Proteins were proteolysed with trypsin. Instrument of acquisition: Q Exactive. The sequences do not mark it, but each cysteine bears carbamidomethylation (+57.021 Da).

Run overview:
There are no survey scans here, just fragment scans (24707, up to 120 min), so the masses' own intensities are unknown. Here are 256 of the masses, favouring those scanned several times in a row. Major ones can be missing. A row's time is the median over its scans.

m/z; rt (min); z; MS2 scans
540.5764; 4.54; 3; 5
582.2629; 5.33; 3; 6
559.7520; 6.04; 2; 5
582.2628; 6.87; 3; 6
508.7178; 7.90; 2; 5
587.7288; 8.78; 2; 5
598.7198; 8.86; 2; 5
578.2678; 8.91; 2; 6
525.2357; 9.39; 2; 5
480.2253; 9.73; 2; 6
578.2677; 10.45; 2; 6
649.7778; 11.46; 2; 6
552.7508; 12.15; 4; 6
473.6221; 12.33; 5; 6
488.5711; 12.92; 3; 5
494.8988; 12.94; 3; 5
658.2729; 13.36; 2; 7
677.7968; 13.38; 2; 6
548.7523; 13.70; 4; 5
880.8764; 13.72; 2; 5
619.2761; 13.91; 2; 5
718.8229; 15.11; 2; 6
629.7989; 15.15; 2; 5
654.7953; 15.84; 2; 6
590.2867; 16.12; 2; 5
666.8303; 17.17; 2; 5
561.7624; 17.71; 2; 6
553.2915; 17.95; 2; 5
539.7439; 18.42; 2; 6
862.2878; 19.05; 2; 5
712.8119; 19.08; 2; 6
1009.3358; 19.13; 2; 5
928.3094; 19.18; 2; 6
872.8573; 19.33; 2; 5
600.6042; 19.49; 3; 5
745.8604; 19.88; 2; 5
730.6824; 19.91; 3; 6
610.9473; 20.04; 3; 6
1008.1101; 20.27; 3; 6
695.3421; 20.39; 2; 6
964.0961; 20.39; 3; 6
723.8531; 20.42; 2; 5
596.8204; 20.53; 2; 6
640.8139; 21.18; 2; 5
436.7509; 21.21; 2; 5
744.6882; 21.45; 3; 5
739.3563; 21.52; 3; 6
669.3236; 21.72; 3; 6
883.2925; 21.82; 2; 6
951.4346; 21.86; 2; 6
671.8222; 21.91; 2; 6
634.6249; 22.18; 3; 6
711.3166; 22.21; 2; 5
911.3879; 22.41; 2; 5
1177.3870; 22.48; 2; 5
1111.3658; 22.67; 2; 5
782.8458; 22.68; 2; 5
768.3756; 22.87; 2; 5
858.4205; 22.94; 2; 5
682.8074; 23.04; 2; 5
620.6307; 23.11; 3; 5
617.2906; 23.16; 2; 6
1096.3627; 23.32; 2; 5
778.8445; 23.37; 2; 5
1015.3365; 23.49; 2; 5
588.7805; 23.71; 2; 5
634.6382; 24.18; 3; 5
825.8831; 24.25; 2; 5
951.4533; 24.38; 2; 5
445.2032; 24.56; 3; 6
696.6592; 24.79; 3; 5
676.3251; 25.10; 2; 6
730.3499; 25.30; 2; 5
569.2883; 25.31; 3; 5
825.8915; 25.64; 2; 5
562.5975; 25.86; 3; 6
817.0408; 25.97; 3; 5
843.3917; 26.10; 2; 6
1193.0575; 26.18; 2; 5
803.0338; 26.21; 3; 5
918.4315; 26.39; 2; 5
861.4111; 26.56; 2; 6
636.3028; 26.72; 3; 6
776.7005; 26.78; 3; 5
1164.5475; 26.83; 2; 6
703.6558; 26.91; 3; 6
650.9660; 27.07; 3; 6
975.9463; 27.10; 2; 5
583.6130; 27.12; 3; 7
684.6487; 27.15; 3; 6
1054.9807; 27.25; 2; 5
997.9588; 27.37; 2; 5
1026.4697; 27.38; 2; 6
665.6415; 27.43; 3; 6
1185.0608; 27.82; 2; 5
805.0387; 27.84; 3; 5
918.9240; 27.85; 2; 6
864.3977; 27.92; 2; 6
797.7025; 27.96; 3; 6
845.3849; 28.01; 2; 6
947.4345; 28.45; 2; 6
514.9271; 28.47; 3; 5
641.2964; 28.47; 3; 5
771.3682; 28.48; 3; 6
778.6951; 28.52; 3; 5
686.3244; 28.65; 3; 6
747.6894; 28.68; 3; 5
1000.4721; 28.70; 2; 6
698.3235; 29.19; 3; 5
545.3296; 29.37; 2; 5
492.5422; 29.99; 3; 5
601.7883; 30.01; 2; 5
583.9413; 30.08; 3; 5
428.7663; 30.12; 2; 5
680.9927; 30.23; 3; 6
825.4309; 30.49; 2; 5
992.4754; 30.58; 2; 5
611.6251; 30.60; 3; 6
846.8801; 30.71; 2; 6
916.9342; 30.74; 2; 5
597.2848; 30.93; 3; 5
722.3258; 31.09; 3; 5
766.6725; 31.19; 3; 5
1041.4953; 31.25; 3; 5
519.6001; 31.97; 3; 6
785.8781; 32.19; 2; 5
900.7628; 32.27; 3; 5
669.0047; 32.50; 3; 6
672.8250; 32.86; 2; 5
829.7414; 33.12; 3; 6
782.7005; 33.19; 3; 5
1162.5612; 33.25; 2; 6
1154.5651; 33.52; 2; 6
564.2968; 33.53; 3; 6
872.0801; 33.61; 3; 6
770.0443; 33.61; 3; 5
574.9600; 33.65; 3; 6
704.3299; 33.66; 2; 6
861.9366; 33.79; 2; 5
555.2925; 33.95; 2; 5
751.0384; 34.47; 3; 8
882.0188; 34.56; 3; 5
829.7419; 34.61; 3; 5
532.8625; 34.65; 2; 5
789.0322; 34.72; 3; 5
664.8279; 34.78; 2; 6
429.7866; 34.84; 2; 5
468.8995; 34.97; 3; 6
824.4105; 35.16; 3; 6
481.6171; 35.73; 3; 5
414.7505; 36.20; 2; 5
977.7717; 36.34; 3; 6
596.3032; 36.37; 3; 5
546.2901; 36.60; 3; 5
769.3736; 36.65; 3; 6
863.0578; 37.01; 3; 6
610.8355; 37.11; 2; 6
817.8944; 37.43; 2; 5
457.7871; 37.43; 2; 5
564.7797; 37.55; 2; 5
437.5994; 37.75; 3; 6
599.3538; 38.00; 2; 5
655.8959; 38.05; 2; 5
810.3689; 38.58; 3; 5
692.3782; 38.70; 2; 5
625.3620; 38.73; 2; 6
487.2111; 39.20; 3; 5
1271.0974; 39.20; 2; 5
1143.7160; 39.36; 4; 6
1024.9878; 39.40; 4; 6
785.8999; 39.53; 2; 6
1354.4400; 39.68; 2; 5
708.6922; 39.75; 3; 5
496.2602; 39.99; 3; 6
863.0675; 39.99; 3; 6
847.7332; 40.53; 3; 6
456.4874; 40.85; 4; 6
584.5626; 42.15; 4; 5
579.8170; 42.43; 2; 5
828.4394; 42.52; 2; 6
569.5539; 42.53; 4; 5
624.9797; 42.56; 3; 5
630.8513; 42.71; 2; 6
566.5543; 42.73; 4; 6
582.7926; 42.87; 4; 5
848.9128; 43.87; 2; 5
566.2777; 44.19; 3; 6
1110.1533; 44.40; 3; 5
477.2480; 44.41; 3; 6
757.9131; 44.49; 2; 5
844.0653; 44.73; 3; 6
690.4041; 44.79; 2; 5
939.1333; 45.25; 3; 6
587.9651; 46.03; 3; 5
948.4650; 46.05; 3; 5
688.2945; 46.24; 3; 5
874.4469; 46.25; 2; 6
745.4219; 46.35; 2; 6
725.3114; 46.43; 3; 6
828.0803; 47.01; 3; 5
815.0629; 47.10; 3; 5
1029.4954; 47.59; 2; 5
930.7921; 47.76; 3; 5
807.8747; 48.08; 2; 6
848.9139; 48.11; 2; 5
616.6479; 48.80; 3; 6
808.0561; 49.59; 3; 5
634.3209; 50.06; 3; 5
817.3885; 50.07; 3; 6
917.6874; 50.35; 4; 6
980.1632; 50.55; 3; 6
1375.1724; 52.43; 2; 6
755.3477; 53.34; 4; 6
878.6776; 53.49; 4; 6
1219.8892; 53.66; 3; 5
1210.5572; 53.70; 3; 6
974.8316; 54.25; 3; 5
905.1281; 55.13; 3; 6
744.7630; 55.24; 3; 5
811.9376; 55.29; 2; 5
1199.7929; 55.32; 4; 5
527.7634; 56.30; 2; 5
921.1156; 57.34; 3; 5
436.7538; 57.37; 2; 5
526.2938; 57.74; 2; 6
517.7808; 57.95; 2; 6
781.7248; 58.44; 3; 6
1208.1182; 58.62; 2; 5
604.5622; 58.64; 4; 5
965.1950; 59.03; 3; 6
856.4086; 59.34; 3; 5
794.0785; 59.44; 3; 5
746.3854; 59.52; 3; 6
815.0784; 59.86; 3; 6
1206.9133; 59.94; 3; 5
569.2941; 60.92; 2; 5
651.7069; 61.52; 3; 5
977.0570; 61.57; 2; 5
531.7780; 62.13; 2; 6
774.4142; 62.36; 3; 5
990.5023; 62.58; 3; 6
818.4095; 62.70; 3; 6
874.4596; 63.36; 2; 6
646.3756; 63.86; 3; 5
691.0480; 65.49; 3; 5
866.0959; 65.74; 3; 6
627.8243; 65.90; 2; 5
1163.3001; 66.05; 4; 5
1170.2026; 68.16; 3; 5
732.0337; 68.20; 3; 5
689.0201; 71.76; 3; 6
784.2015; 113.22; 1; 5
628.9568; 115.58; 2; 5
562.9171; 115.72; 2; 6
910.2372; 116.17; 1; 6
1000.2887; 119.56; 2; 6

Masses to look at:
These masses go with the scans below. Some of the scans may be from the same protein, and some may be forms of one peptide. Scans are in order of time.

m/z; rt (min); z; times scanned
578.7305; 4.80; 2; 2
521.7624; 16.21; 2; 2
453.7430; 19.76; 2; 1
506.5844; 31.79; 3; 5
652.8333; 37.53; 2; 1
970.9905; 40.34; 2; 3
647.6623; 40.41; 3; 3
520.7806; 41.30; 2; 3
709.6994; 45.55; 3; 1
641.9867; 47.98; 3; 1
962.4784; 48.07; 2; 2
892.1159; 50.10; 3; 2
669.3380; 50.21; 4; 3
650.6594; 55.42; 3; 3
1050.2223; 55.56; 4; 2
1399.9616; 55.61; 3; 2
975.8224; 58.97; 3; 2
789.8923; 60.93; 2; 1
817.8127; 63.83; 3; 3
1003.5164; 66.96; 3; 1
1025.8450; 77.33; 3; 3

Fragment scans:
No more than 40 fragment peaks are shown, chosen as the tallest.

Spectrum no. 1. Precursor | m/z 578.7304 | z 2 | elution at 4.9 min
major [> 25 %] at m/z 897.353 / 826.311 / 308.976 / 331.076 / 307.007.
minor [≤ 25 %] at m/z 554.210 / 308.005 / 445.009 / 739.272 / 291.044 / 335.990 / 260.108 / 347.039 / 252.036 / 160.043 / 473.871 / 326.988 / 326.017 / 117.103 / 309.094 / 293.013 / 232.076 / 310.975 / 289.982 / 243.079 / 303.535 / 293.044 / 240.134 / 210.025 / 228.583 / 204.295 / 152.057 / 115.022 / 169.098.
First choice: VCASGQCCSK
Estimated probability: 90%
Peak assignments:
mz,ion
232.076,int(CA)
260.108,b2+
554.210,y4+
739.272,y6+
826.311,y7+
897.353,y8+

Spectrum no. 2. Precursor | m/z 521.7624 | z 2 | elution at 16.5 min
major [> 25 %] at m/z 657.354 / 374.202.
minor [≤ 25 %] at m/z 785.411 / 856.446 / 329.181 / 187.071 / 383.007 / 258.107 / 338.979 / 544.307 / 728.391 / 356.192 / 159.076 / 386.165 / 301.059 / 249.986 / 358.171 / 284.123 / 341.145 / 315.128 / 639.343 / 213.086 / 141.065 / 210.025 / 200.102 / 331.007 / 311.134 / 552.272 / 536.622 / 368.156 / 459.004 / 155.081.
First choice: AQDADPGLQK
Estimated probability: 85%
Peak assignments:
mz,ion
155.081,int(PG)
159.076,int(DA-CO)
187.071,int(DA)
200.102,b2+
213.086,int(DP)
284.123,int(ADP)
315.128,b3+
329.181,y6++
341.145,int(ADPG)
358.171,a4+
368.156,b4-H2O+
386.165,b4+
639.343,y6-H2O+
657.354,y6+
728.391,y7+

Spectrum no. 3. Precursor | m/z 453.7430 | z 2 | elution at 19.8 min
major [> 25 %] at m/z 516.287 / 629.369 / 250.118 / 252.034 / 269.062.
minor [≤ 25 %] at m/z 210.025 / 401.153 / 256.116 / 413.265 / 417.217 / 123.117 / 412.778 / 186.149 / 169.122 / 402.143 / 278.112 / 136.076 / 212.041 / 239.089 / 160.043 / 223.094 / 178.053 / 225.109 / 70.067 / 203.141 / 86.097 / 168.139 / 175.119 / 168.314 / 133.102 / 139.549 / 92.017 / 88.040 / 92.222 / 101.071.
First choice: NYIVQNR
Estimated probability: 60%
Peak assignments:
mz,ion
86.097,Imm-L/I
101.071,Imm-Q
136.076,Imm-Y
175.119,y1+
250.118,a2+
278.112,b2+
417.217,y3+
516.287,y4+
629.369,y5+

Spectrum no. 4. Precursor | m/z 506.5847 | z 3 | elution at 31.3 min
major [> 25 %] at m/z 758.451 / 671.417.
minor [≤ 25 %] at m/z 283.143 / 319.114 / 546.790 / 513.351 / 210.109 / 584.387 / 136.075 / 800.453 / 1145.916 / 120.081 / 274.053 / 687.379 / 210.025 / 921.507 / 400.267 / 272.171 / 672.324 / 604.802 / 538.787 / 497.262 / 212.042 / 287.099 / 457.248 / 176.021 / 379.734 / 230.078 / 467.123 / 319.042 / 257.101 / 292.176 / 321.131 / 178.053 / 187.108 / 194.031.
First choice: FYDNGYSSAIKPR
Estimated probability: 99%
Peak assignments:
mz,ion
120.081,Imm-F
136.075,Imm-Y
230.078,int(DN)
272.171,y2+
283.143,a2+
287.099,int(DNG)
379.734,y7++
400.267,y3+
513.351,y4+
546.790,y10++
584.387,y5+
671.417,y6+
672.324,b12++
758.451,y7+
921.507,y8+

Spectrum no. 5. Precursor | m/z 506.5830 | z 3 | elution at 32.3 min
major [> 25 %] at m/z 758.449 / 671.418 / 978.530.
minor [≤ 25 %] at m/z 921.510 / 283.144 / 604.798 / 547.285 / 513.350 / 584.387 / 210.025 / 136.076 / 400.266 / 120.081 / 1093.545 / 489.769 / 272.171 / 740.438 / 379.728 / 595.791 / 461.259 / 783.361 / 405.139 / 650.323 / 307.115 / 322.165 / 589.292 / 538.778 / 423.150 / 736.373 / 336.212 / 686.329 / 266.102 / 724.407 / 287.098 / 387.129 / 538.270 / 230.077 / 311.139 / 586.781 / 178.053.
Same precursor as scan 4. The peaks in common include scan 4's y2+, y3+, y4+, y5+, y6+, y7+, y7++ and y8+.
First choice: FYDNGYSSAIKPR
Estimated probability: 98%
Peak assignments:
mz,ion
120.081,Imm-F
136.076,Imm-Y
230.077,int(DN)
272.171,y2+
283.144,a2+
287.098,int(DNG)
311.139,b2+
336.212,y6++
379.728,y7++
400.266,y3+
461.259,y8++
489.769,y9++
513.350,y4+
584.387,y5+
595.791,y11-NH3++
671.418,y6+
740.438,y7-H2O+
758.449,y7+
921.510,y8+
978.530,y9+

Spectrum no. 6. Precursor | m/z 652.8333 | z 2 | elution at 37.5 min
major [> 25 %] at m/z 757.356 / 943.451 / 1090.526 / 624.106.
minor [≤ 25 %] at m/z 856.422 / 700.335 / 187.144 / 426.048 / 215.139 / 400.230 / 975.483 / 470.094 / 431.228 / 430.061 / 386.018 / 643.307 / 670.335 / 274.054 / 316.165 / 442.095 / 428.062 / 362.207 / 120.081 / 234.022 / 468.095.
First choice: TLFSVGGGGEGPAR
Estimated probability: 99%
Peak assignments:
mz,ion
120.081,Imm-F
187.144,a2+
215.139,b2+
362.207,b3+
400.230,y4+
431.228,b4-H2O+
643.307,y7+
700.335,y8+
757.356,y9+
856.422,y10+
943.451,y11+
1090.526,y12+

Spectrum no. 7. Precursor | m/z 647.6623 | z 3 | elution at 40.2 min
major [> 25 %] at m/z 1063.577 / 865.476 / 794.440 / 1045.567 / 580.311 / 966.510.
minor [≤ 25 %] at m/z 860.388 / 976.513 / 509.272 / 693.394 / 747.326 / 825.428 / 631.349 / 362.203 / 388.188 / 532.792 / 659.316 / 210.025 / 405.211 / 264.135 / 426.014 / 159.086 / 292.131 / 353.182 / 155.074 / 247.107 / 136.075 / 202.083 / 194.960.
First choice: QYIASNSNPTATIAFGGTK
Estimated probability: 99%
Peak assignments:
mz,ion
136.075,Imm-Y
202.083,int(SN)
264.135,a2+
292.131,b2+
362.203,y4+
388.188,b3-NH3+
405.211,b3+
509.272,y5+
580.311,y6+
659.316,b6-H2O+
693.394,y7+
747.326,b7-NH3+
794.440,y8+
825.428,y17++
860.388,b8-H2O+
865.476,y9+
1045.567,y11-H2O+
1063.577,y11+

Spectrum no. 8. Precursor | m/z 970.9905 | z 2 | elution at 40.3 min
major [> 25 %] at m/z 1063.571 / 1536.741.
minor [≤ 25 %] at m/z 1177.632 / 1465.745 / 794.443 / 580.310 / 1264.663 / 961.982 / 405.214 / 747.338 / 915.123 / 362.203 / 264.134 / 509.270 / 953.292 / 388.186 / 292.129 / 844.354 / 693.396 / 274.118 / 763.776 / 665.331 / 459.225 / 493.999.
Same neutral mass as scan 7, in a different charge state and at about the same time. Recurring here: that scan's b2+, b3+, y4+, y5+, y6+, y7+, y8+ and y11+.
First choice: QYIASNSNPTATIAFGGTK
Estimated probability: 99%
Peak assignments:
mz,ion
264.134,a2+
274.118,b2-H2O+
292.129,b2+
362.203,y4+
388.186,b3-NH3+
405.214,b3+
459.225,b4-NH3+
509.270,y5+
580.310,y6+
693.396,y7+
747.338,b7-NH3+
794.443,y8+
961.982,precursor-H2O++
1063.571,y11+
1177.632,y12+
1264.663,y13+
1465.745,y15+
1536.741,y16+

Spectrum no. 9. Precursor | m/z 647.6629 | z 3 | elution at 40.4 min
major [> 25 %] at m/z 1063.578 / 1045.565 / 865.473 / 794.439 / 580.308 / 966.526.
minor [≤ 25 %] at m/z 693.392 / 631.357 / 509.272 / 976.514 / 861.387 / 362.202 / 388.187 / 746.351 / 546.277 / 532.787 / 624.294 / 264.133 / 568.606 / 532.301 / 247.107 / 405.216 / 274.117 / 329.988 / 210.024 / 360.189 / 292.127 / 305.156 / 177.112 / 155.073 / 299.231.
The same neutral mass as scan 8, at another charge and at about the same time. Shared peaks include that scan's b2+, b3+, y4+, y5+, y6+, y7+, y8+ and y11+.
First choice: QYIASNSNPTATIAFGGTK
Estimated probability: 99%
Peak assignments:
mz,ion
264.133,a2+
274.117,b2-H2O+
292.127,b2+
362.202,y4+
388.187,b3-NH3+
405.216,b3+
509.272,y5+
580.308,y6+
693.392,y7+
746.351,b7-H2O+
794.439,y8+
865.473,y9+
966.526,y10+
1045.565,y11-H2O+
1063.578,y11+

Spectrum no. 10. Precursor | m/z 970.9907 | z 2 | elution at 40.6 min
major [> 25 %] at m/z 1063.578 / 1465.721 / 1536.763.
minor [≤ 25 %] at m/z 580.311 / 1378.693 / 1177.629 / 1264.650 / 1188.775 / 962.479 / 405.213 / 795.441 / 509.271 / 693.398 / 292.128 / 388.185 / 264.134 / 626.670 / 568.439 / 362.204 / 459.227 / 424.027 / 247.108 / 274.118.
Same neutral mass as scan 9, at another charge and at about the same time. Recurring here: that scan's b2+, b3+, y4+, y5+, y6+, y7+ and y11+.
First choice: QYIASNSNPTATIAFGGTK
Estimated probability: 99%
Peak assignments:
mz,ion
264.134,a2+
274.118,b2-H2O+
292.128,b2+
362.204,y4+
388.185,b3-NH3+
405.213,b3+
459.227,b4-NH3+
509.271,y5+
580.311,y6+
693.398,y7+
962.479,precursor-NH3++
1063.578,y11+
1177.629,y12+
1264.650,y13+
1378.693,y14+
1465.721,y15+
1536.763,y16+

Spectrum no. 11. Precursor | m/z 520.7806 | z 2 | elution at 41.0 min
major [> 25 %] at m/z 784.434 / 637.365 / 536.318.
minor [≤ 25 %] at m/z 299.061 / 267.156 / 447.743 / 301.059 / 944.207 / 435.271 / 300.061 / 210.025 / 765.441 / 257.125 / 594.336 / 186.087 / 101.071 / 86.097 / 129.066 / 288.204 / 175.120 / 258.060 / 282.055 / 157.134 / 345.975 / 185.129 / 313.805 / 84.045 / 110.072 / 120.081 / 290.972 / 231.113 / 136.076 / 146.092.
First choice: AGQFTTFIR
Estimated probability: 99%
Peak assignments:
mz,ion
84.045,Imm-Q-NH3
86.097,Imm-L/I
101.071,a2+
120.081,Imm-F
129.066,b2+
175.120,y1+
186.087,int(GQ)
257.125,b3+
288.204,y2+
435.271,y3+
447.743,y7-H2O++
536.318,y4+
637.365,y5+
784.434,y6+

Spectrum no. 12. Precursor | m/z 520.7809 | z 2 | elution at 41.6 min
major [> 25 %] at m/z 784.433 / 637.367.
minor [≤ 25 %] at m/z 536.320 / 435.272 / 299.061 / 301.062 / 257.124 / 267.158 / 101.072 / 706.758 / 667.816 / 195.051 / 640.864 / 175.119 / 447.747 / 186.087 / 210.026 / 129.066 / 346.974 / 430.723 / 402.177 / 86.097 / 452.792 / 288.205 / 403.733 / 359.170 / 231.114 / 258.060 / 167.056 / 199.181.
The same precursor as scan 11. Recurring here: scan 11's b2+, b3+, y1+, y2+, y3+, y4+, y5+ and y6+.
First choice: AGQFTTFIR
Estimated probability: 99%
Peak assignments:
mz,ion
86.097,Imm-L/I
101.072,a2+
129.066,b2+
175.119,y1+
186.087,int(GQ)
257.124,b3+
288.205,y2+
435.272,y3+
447.747,y7-H2O++
536.320,y4+
637.367,y5+
784.433,y6+

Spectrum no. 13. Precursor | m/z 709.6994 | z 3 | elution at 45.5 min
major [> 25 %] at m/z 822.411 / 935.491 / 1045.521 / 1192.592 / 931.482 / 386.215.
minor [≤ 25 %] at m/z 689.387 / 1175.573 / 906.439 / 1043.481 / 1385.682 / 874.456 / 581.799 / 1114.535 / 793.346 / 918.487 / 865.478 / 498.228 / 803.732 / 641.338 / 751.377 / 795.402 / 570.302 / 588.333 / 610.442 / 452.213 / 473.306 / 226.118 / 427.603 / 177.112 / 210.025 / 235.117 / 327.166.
First choice: GLLHSDQALFNGGQTDNLVK
Estimated probability: 90%
Peak assignments:
mz,ion
473.306,y4+
588.333,y5+
689.387,y6+
751.377,b7+
822.411,b8+
874.456,y8+
931.482,y9+
935.491,b9+
1045.521,y10+
1175.573,y11-NH3+
1192.592,y11+

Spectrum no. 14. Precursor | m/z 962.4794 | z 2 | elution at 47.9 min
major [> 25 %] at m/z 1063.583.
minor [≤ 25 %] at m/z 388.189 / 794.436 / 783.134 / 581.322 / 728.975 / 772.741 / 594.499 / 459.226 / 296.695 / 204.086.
Against scan 7, this peptide measures about 17.02 Da lighter. Recurring here: scan 7's y8+ and y11+. Shifted by that mass: that scan's b3+ to 388.189.
First choice: (-17.03)-QYIASNSNPTATIAFGGTK
Estimated probability: 60%
Peak assignments:
mz,ion
388.189,b3+
459.226,b4+
794.436,y8+
1063.583,y11+

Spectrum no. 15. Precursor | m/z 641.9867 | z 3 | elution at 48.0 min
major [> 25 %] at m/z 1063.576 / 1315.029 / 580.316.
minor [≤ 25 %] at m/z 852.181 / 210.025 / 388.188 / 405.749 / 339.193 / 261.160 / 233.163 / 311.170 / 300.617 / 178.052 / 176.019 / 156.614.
Relative to scan 7, this peptide measures about 17.03 Da lighter. The peaks in common include scan 7's y6+ and y11+. Shifted by that mass: scan 7's b3+ to 388.188.
First choice: (-17.03)-QYIASNSNPTATIAFGGTK
Estimated probability: 60%
Peak assignments:
mz,ion
388.188,b3+
580.316,y6+
1063.576,y11+

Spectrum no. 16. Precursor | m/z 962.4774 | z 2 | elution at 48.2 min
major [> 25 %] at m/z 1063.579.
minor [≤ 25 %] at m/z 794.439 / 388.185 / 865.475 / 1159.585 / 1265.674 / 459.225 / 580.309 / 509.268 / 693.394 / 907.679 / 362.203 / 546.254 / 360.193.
Compared with scan 7, this peptide measures about 17.02 Da lighter. Recurring here: scan 7's y4+, y5+, y6+, y7+, y8+, y9+ and y11+. Shifted by that mass: scan 7's b3+ to 388.185.
First choice: (-17.03)-QYIASNSNPTATIAFGGTK
Estimated probability: 99%
Peak assignments:
mz,ion
360.193,a3+
362.203,y4+
388.185,b3+
459.225,b4+
509.268,y5+
546.254,b5+
580.309,y6+
693.394,y7+
794.439,y8+
865.475,y9+
1063.579,y11+

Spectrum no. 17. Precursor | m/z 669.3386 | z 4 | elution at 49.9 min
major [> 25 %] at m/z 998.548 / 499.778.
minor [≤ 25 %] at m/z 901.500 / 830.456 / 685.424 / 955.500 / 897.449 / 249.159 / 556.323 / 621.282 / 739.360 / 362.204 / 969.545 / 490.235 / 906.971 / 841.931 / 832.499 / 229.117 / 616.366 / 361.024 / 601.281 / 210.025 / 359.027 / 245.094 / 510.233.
First choice: YLGDSGATVQDLGHHAGYFPLINTK
Estimated probability: 60%
Peak assignments:
mz,ion
249.159,a2+
362.204,y3+
685.424,y6+
832.499,y7+
841.931,y15++
897.449,y16-NH3++
955.500,y17++

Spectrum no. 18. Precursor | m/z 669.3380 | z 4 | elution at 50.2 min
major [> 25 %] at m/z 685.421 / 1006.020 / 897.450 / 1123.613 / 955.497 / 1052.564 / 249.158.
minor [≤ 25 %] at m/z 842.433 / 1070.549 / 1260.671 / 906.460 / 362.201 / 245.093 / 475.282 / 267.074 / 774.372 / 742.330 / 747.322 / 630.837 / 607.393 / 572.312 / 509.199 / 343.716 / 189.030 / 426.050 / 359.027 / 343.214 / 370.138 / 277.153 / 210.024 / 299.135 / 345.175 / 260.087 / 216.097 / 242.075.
First choice: YLGDSGATVQDLGHHAGYFPLINTK
Estimated probability: 90%
Peak assignments:
mz,ion
216.097,int(NT)
242.075,int(GDS-H2O)
249.158,a2+
260.087,int(GDS)
277.153,b2+
343.214,y6++
345.175,y3-NH3+
362.201,y3+
475.282,y4+
630.837,y11++
685.421,y6+
747.322,b8-H2O+
897.450,y16-NH3++
955.497,y17++
1006.020,y18++
1052.564,y9+
1123.613,y10+
1260.671,y11+

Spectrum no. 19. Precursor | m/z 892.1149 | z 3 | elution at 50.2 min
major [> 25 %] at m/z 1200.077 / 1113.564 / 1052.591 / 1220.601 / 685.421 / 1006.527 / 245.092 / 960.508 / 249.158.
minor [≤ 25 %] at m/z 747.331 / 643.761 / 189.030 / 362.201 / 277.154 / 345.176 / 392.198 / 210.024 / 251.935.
The same neutral mass as scan 18, in a different charge state and at about the same time. Shared peaks include scan 18's b2+, y3+ and y6+.
First choice: YLGDSGATVQDLGHHAGYFPLINTK
Estimated probability: 90%
Peak assignments:
mz,ion
249.158,a2+
277.154,b2+
345.176,y3-NH3+
362.201,y3+
685.421,y6+
747.331,b8-H2O+
1052.591,y9+
1113.564,y21++

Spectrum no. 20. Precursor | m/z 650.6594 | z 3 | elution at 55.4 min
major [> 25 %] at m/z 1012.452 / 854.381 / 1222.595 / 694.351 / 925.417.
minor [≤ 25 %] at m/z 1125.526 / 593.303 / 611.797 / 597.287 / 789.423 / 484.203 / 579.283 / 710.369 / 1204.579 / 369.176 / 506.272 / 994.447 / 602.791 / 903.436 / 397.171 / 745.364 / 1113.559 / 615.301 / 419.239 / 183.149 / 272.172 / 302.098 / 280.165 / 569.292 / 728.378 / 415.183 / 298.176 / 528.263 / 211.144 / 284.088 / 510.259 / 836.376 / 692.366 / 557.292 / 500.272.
First choice: EGDILSIPLSACTSSFPR
Estimated probability: 99%
Peak assignments:
mz,ion
183.149,int(IP-CO)
211.144,int(IP)
272.172,y2+
280.165,int(SIP-H2O)
284.088,b3-H2O+
298.176,int(SIP)
302.098,b3+
397.171,b4-H2O+
415.183,b4+
419.239,y3+
500.272,a5+
506.272,y4+
510.259,b5-H2O+
528.263,b5+
593.303,y5+
597.287,b6-H2O+
602.791,y11-H2O++
611.797,y11++
615.301,b6+
694.351,y6+
710.369,b7-H2O+
728.378,b7+
836.376,y7-H2O+
854.381,y7+
925.417,y8+
994.447,y9-H2O+
1012.452,y9+
1125.526,y10+
1204.579,y11-H2O+
1222.595,y11+

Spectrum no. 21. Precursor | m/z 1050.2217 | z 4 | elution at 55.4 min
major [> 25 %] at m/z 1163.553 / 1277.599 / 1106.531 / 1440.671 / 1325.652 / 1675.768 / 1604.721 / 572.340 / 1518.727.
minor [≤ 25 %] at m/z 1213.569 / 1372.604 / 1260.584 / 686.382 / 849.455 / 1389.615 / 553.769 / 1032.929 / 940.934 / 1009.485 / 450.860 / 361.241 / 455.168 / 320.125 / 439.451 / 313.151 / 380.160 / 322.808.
First choice: DGFADTLLQHNIDYACGNGADCTGILQNGPCYNPNTIK
Estimated probability: 90%
Peak assignments:
mz,ion
313.151,int(PNT)
320.125,b3+
361.241,y3+
553.769,y9++
572.340,y5+
686.382,y6+
849.455,y7+
1009.485,y8+
1106.531,y9+
1163.553,y10+
1260.584,y11-NH3+
1277.599,y11+
1325.652,b12+
1440.671,b13+
1518.727,y13+

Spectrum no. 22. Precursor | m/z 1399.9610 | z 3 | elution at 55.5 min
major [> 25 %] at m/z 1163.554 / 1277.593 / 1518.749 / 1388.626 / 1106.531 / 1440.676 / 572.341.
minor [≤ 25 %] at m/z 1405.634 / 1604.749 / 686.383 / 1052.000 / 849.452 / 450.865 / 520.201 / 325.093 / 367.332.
The same neutral mass as scan 21, at another charge and at about the same time. The peaks in common include scan 21's b13+, y5+, y6+, y7+, y9+, y10+, y11+ and y13+.
First choice: DGFADTLLQHNIDYACGNGADCTGILQNGPCYNPNTIK
Estimated probability: 60%
Peak assignments:
mz,ion
572.341,y5+
686.383,y6+
849.452,y7+
1106.531,y9+
1163.554,y10+
1277.593,y11+
1388.626,y12-NH3+
1440.676,b13+
1518.749,y13+

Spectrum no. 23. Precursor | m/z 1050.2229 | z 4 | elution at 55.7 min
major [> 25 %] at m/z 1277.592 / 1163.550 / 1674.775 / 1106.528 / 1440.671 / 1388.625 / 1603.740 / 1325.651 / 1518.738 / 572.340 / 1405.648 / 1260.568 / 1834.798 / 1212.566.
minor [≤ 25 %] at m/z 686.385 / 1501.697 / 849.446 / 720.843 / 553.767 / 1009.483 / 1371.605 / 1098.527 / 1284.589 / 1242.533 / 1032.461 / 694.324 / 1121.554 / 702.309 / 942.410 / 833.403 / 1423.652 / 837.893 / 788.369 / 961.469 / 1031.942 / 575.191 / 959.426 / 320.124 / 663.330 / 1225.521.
The same precursor as scan 21 and at about the same time. Recurring here: that scan's y6+, y7+, y8+, y9+, y9++, y10+, y11+ and y13+.
First choice: DGFADTLLQHNIDYACGNGADCTGILQNGPCYNPNTIK
Estimated probability: 99%
Peak assignments:
mz,ion
320.124,b3+
553.767,y9++
572.340,y5+
663.330,b12++
686.385,y6+
694.324,y12-H2O++
702.309,b7-H2O+
720.843,b13++
833.403,b8+
837.893,b15++
849.446,y7+
961.469,b9+
1009.483,y8+
1031.942,b19++
1098.527,b10+
1106.528,y9+
1163.550,y10+
1212.566,b11+
1260.568,y11-NH3+
1277.592,y11+
1325.651,b12+
1388.625,y12-NH3+
1405.648,y12+
1423.652,b13-NH3+
1440.671,b13+
1501.697,y13-NH3+
1518.738,y13+
1603.740,b14+
1674.775,b15+
1834.798,b16+

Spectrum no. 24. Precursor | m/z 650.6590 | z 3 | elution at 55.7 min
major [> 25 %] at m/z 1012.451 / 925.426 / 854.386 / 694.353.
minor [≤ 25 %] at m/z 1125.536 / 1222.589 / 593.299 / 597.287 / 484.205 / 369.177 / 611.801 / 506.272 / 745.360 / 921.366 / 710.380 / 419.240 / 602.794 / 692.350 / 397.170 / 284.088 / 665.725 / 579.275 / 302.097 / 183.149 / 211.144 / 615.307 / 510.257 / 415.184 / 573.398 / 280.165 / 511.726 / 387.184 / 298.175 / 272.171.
The same precursor as scan 20 and at about the same time. Recurring here: that scan's y5+, y6+, y7+, y8+, y9+, y10+, y11+ and y11++.
First choice: EGDILSIPLSACTSSFPR
Estimated probability: 99%
Peak assignments:
mz,ion
183.149,int(IP-CO)
211.144,int(IP)
272.171,y2+
280.165,int(SIP-H2O)
284.088,b3-H2O+
298.175,int(SIP)
302.097,b3+
397.170,b4-H2O+
415.184,b4+
419.240,y3+
506.272,y4+
510.257,b5-H2O+
593.299,y5+
597.287,b6-H2O+
602.794,y11-H2O++
611.801,y11++
615.307,b6+
694.353,y6+
710.380,b7-H2O+
854.386,y7+
925.426,y8+
1012.451,y9+
1125.536,y10+
1222.589,y11+

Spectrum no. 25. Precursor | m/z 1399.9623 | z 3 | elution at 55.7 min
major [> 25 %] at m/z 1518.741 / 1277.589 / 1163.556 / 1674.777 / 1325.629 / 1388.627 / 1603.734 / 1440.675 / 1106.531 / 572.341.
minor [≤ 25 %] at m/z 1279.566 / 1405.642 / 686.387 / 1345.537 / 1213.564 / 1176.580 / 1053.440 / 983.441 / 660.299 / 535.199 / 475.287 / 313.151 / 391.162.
Same neutral mass as scan 23, at another charge and at about the same time. Shared peaks include that scan's b15+, y5+, y6+, y9+, y10+, y11+, y12+ and y13+.
First choice: DGFADTLLQHNIDYACGNGADCTGILQNGPCYNPNTIK
Estimated probability: 90%
Peak assignments:
mz,ion
313.151,int(PNT)
391.162,b4+
475.287,y4+
535.199,int(PCYN)
572.341,y5+
686.387,y6+
1106.531,y9+
1163.556,y10+
1277.589,y11+
1388.627,y12-NH3+
1405.642,y12+
1440.675,b13+
1518.741,y13+
1603.734,b14+
1674.777,b15+

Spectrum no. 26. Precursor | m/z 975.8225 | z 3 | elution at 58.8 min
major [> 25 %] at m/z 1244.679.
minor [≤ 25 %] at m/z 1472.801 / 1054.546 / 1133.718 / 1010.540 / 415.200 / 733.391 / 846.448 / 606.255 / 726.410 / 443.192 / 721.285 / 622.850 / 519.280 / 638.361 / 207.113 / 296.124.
First choice: (-17.03)-QPSFYDVSLVDGYNLPVSVTNKPSSTK
Estimated probability: 90%
Peak assignments:
mz,ion
296.124,b3+
415.200,a4+
443.192,b4+
519.280,y5+
606.255,b5+
622.850,y12++
721.285,b6+
846.448,y16++
1244.679,y12+

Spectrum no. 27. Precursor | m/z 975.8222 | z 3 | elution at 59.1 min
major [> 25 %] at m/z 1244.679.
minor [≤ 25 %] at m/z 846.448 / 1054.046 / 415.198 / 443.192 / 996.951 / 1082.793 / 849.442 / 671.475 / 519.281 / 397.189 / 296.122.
Same precursor as scan 26 and at about the same time. Shared peaks include scan 26's b3+, b4+, y5+, y12+ and y16++.
First choice: (-17.03)-QPSFYDVSLVDGYNLPVSVTNKPSSTK
Estimated probability: 60%
Peak assignments:
mz,ion
296.122,b3+
415.198,a4+
443.192,b4+
519.281,y5+
846.448,y16++
1244.679,y12+

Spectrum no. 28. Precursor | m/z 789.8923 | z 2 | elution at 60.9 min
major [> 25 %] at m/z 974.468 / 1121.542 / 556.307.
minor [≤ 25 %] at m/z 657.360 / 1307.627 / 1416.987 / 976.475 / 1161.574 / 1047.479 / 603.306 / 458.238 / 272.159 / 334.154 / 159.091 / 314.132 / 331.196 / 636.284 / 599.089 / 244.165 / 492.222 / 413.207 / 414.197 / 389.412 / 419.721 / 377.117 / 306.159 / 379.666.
First choice: SAIWFWMTPQSPK
Estimated probability: 99%
Peak assignments:
mz,ion
159.091,Imm-W
244.165,y2+
272.159,b3+
306.159,int(WF-CO)
331.196,y3+
334.154,int(WF)
414.197,int(TPQS)
458.238,b4+
556.307,y5+
657.360,y6+
974.468,y8+
1121.542,y9+
1307.627,y10+

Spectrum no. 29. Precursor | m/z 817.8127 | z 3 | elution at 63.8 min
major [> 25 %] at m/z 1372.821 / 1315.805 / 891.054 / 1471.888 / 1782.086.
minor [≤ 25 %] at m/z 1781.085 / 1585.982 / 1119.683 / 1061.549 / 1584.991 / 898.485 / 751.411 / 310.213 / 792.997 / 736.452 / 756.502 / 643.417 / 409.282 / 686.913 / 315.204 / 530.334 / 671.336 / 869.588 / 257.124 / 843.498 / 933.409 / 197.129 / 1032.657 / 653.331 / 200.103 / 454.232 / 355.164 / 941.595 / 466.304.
First choice: AQGVDTVPVLVGPVSYLLLSKPAK
Estimated probability: 99%
Peak assignments:
mz,ion
197.129,int(VP)
200.103,b2+
257.124,b3+
310.213,int(PVL)
315.204,y3+
409.282,int(VPVL)
466.304,int(PVLVG)
530.334,y5+
643.417,y6+
653.331,b7-H2O+
671.336,b7+
686.913,y13++
736.452,y14++
756.502,y7+
792.997,y15++
869.588,y8+
891.054,y17++
1032.657,y9+
1119.683,y10+
1315.805,y12+
1372.821,y13+
1471.888,y14+
1584.991,y15+
1585.982,y15+ iso1
1781.085,y17+
1782.086,y17+ iso1

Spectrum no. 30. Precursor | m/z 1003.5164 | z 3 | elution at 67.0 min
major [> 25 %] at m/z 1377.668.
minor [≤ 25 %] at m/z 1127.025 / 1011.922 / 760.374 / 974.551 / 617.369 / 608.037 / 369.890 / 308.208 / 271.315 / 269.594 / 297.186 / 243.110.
First choice: NQIDLLSILQGADIHPDGESYDLVNIR
Estimated probability: 60%
Peak assignments:
mz,ion
243.110,b2+
1377.668,y12+

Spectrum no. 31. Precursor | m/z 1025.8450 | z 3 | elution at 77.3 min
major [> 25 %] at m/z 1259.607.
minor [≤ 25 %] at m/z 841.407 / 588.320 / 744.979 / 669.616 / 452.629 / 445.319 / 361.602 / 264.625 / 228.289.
First choice: TDQLNTVTQSNGPLTFVGEWVAEWQVR
Estimated probability: 60%
Peak assignments:
mz,ion
588.320,y4+
1259.607,b12+

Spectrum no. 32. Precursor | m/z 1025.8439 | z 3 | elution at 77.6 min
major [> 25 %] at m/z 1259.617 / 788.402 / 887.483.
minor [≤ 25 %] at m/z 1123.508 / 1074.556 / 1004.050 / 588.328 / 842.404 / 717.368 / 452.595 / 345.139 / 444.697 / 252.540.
First choice: TDQLNTVTQSNGPLTFVGEWVAEWQVR
Estimated probability: 60%
Peak assignments:
mz,ion
345.139,b3+
588.328,y4+
717.368,y5+
788.402,y6+
887.483,y7+
1259.617,y10+

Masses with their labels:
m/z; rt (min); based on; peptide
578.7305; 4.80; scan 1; VCASGQCCSK
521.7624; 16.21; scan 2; AQDADPGLQK
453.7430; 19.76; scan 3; NYIVQNR (uncertain)
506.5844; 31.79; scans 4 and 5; FYDNGYSSAIKPR
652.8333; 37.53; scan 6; TLFSVGGGGEGPAR
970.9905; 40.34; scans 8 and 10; QYIASNSNPTATIAFGGTK
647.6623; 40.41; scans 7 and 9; QYIASNSNPTATIAFGGTK
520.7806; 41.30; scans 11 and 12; AGQFTTFIR
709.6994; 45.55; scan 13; GLLHSDQALFNGGQTDNLVK
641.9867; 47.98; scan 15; (-17.03)-QYIASNSNPTATIAFGGTK (uncertain)
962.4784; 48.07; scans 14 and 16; (-17.03)-QYIASNSNPTATIAFGGTK
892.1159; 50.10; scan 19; YLGDSGATVQDLGHHAGYFPLINTK
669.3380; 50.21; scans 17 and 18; YLGDSGATVQDLGHHAGYFPLINTK
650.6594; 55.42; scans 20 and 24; EGDILSIPLSACTSSFPR
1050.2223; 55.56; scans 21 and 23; DGFADTLLQHNIDYACGNGADCTGILQNGPCYNPNTIK
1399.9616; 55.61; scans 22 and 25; DGFADTLLQHNIDYACGNGADCTGILQNGPCYNPNTIK
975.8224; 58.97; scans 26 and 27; (-17.03)-QPSFYDVSLVDGYNLPVSVTNKPSSTK
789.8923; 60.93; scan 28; SAIWFWMTPQSPK
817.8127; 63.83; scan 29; AQGVDTVPVLVGPVSYLLLSKPAK
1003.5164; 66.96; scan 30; NQIDLLSILQGADIHPDGESYDLVNIR (uncertain)
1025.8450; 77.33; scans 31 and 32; TDQLNTVTQSNGPLTFVGEWVAEWQVR (uncertain)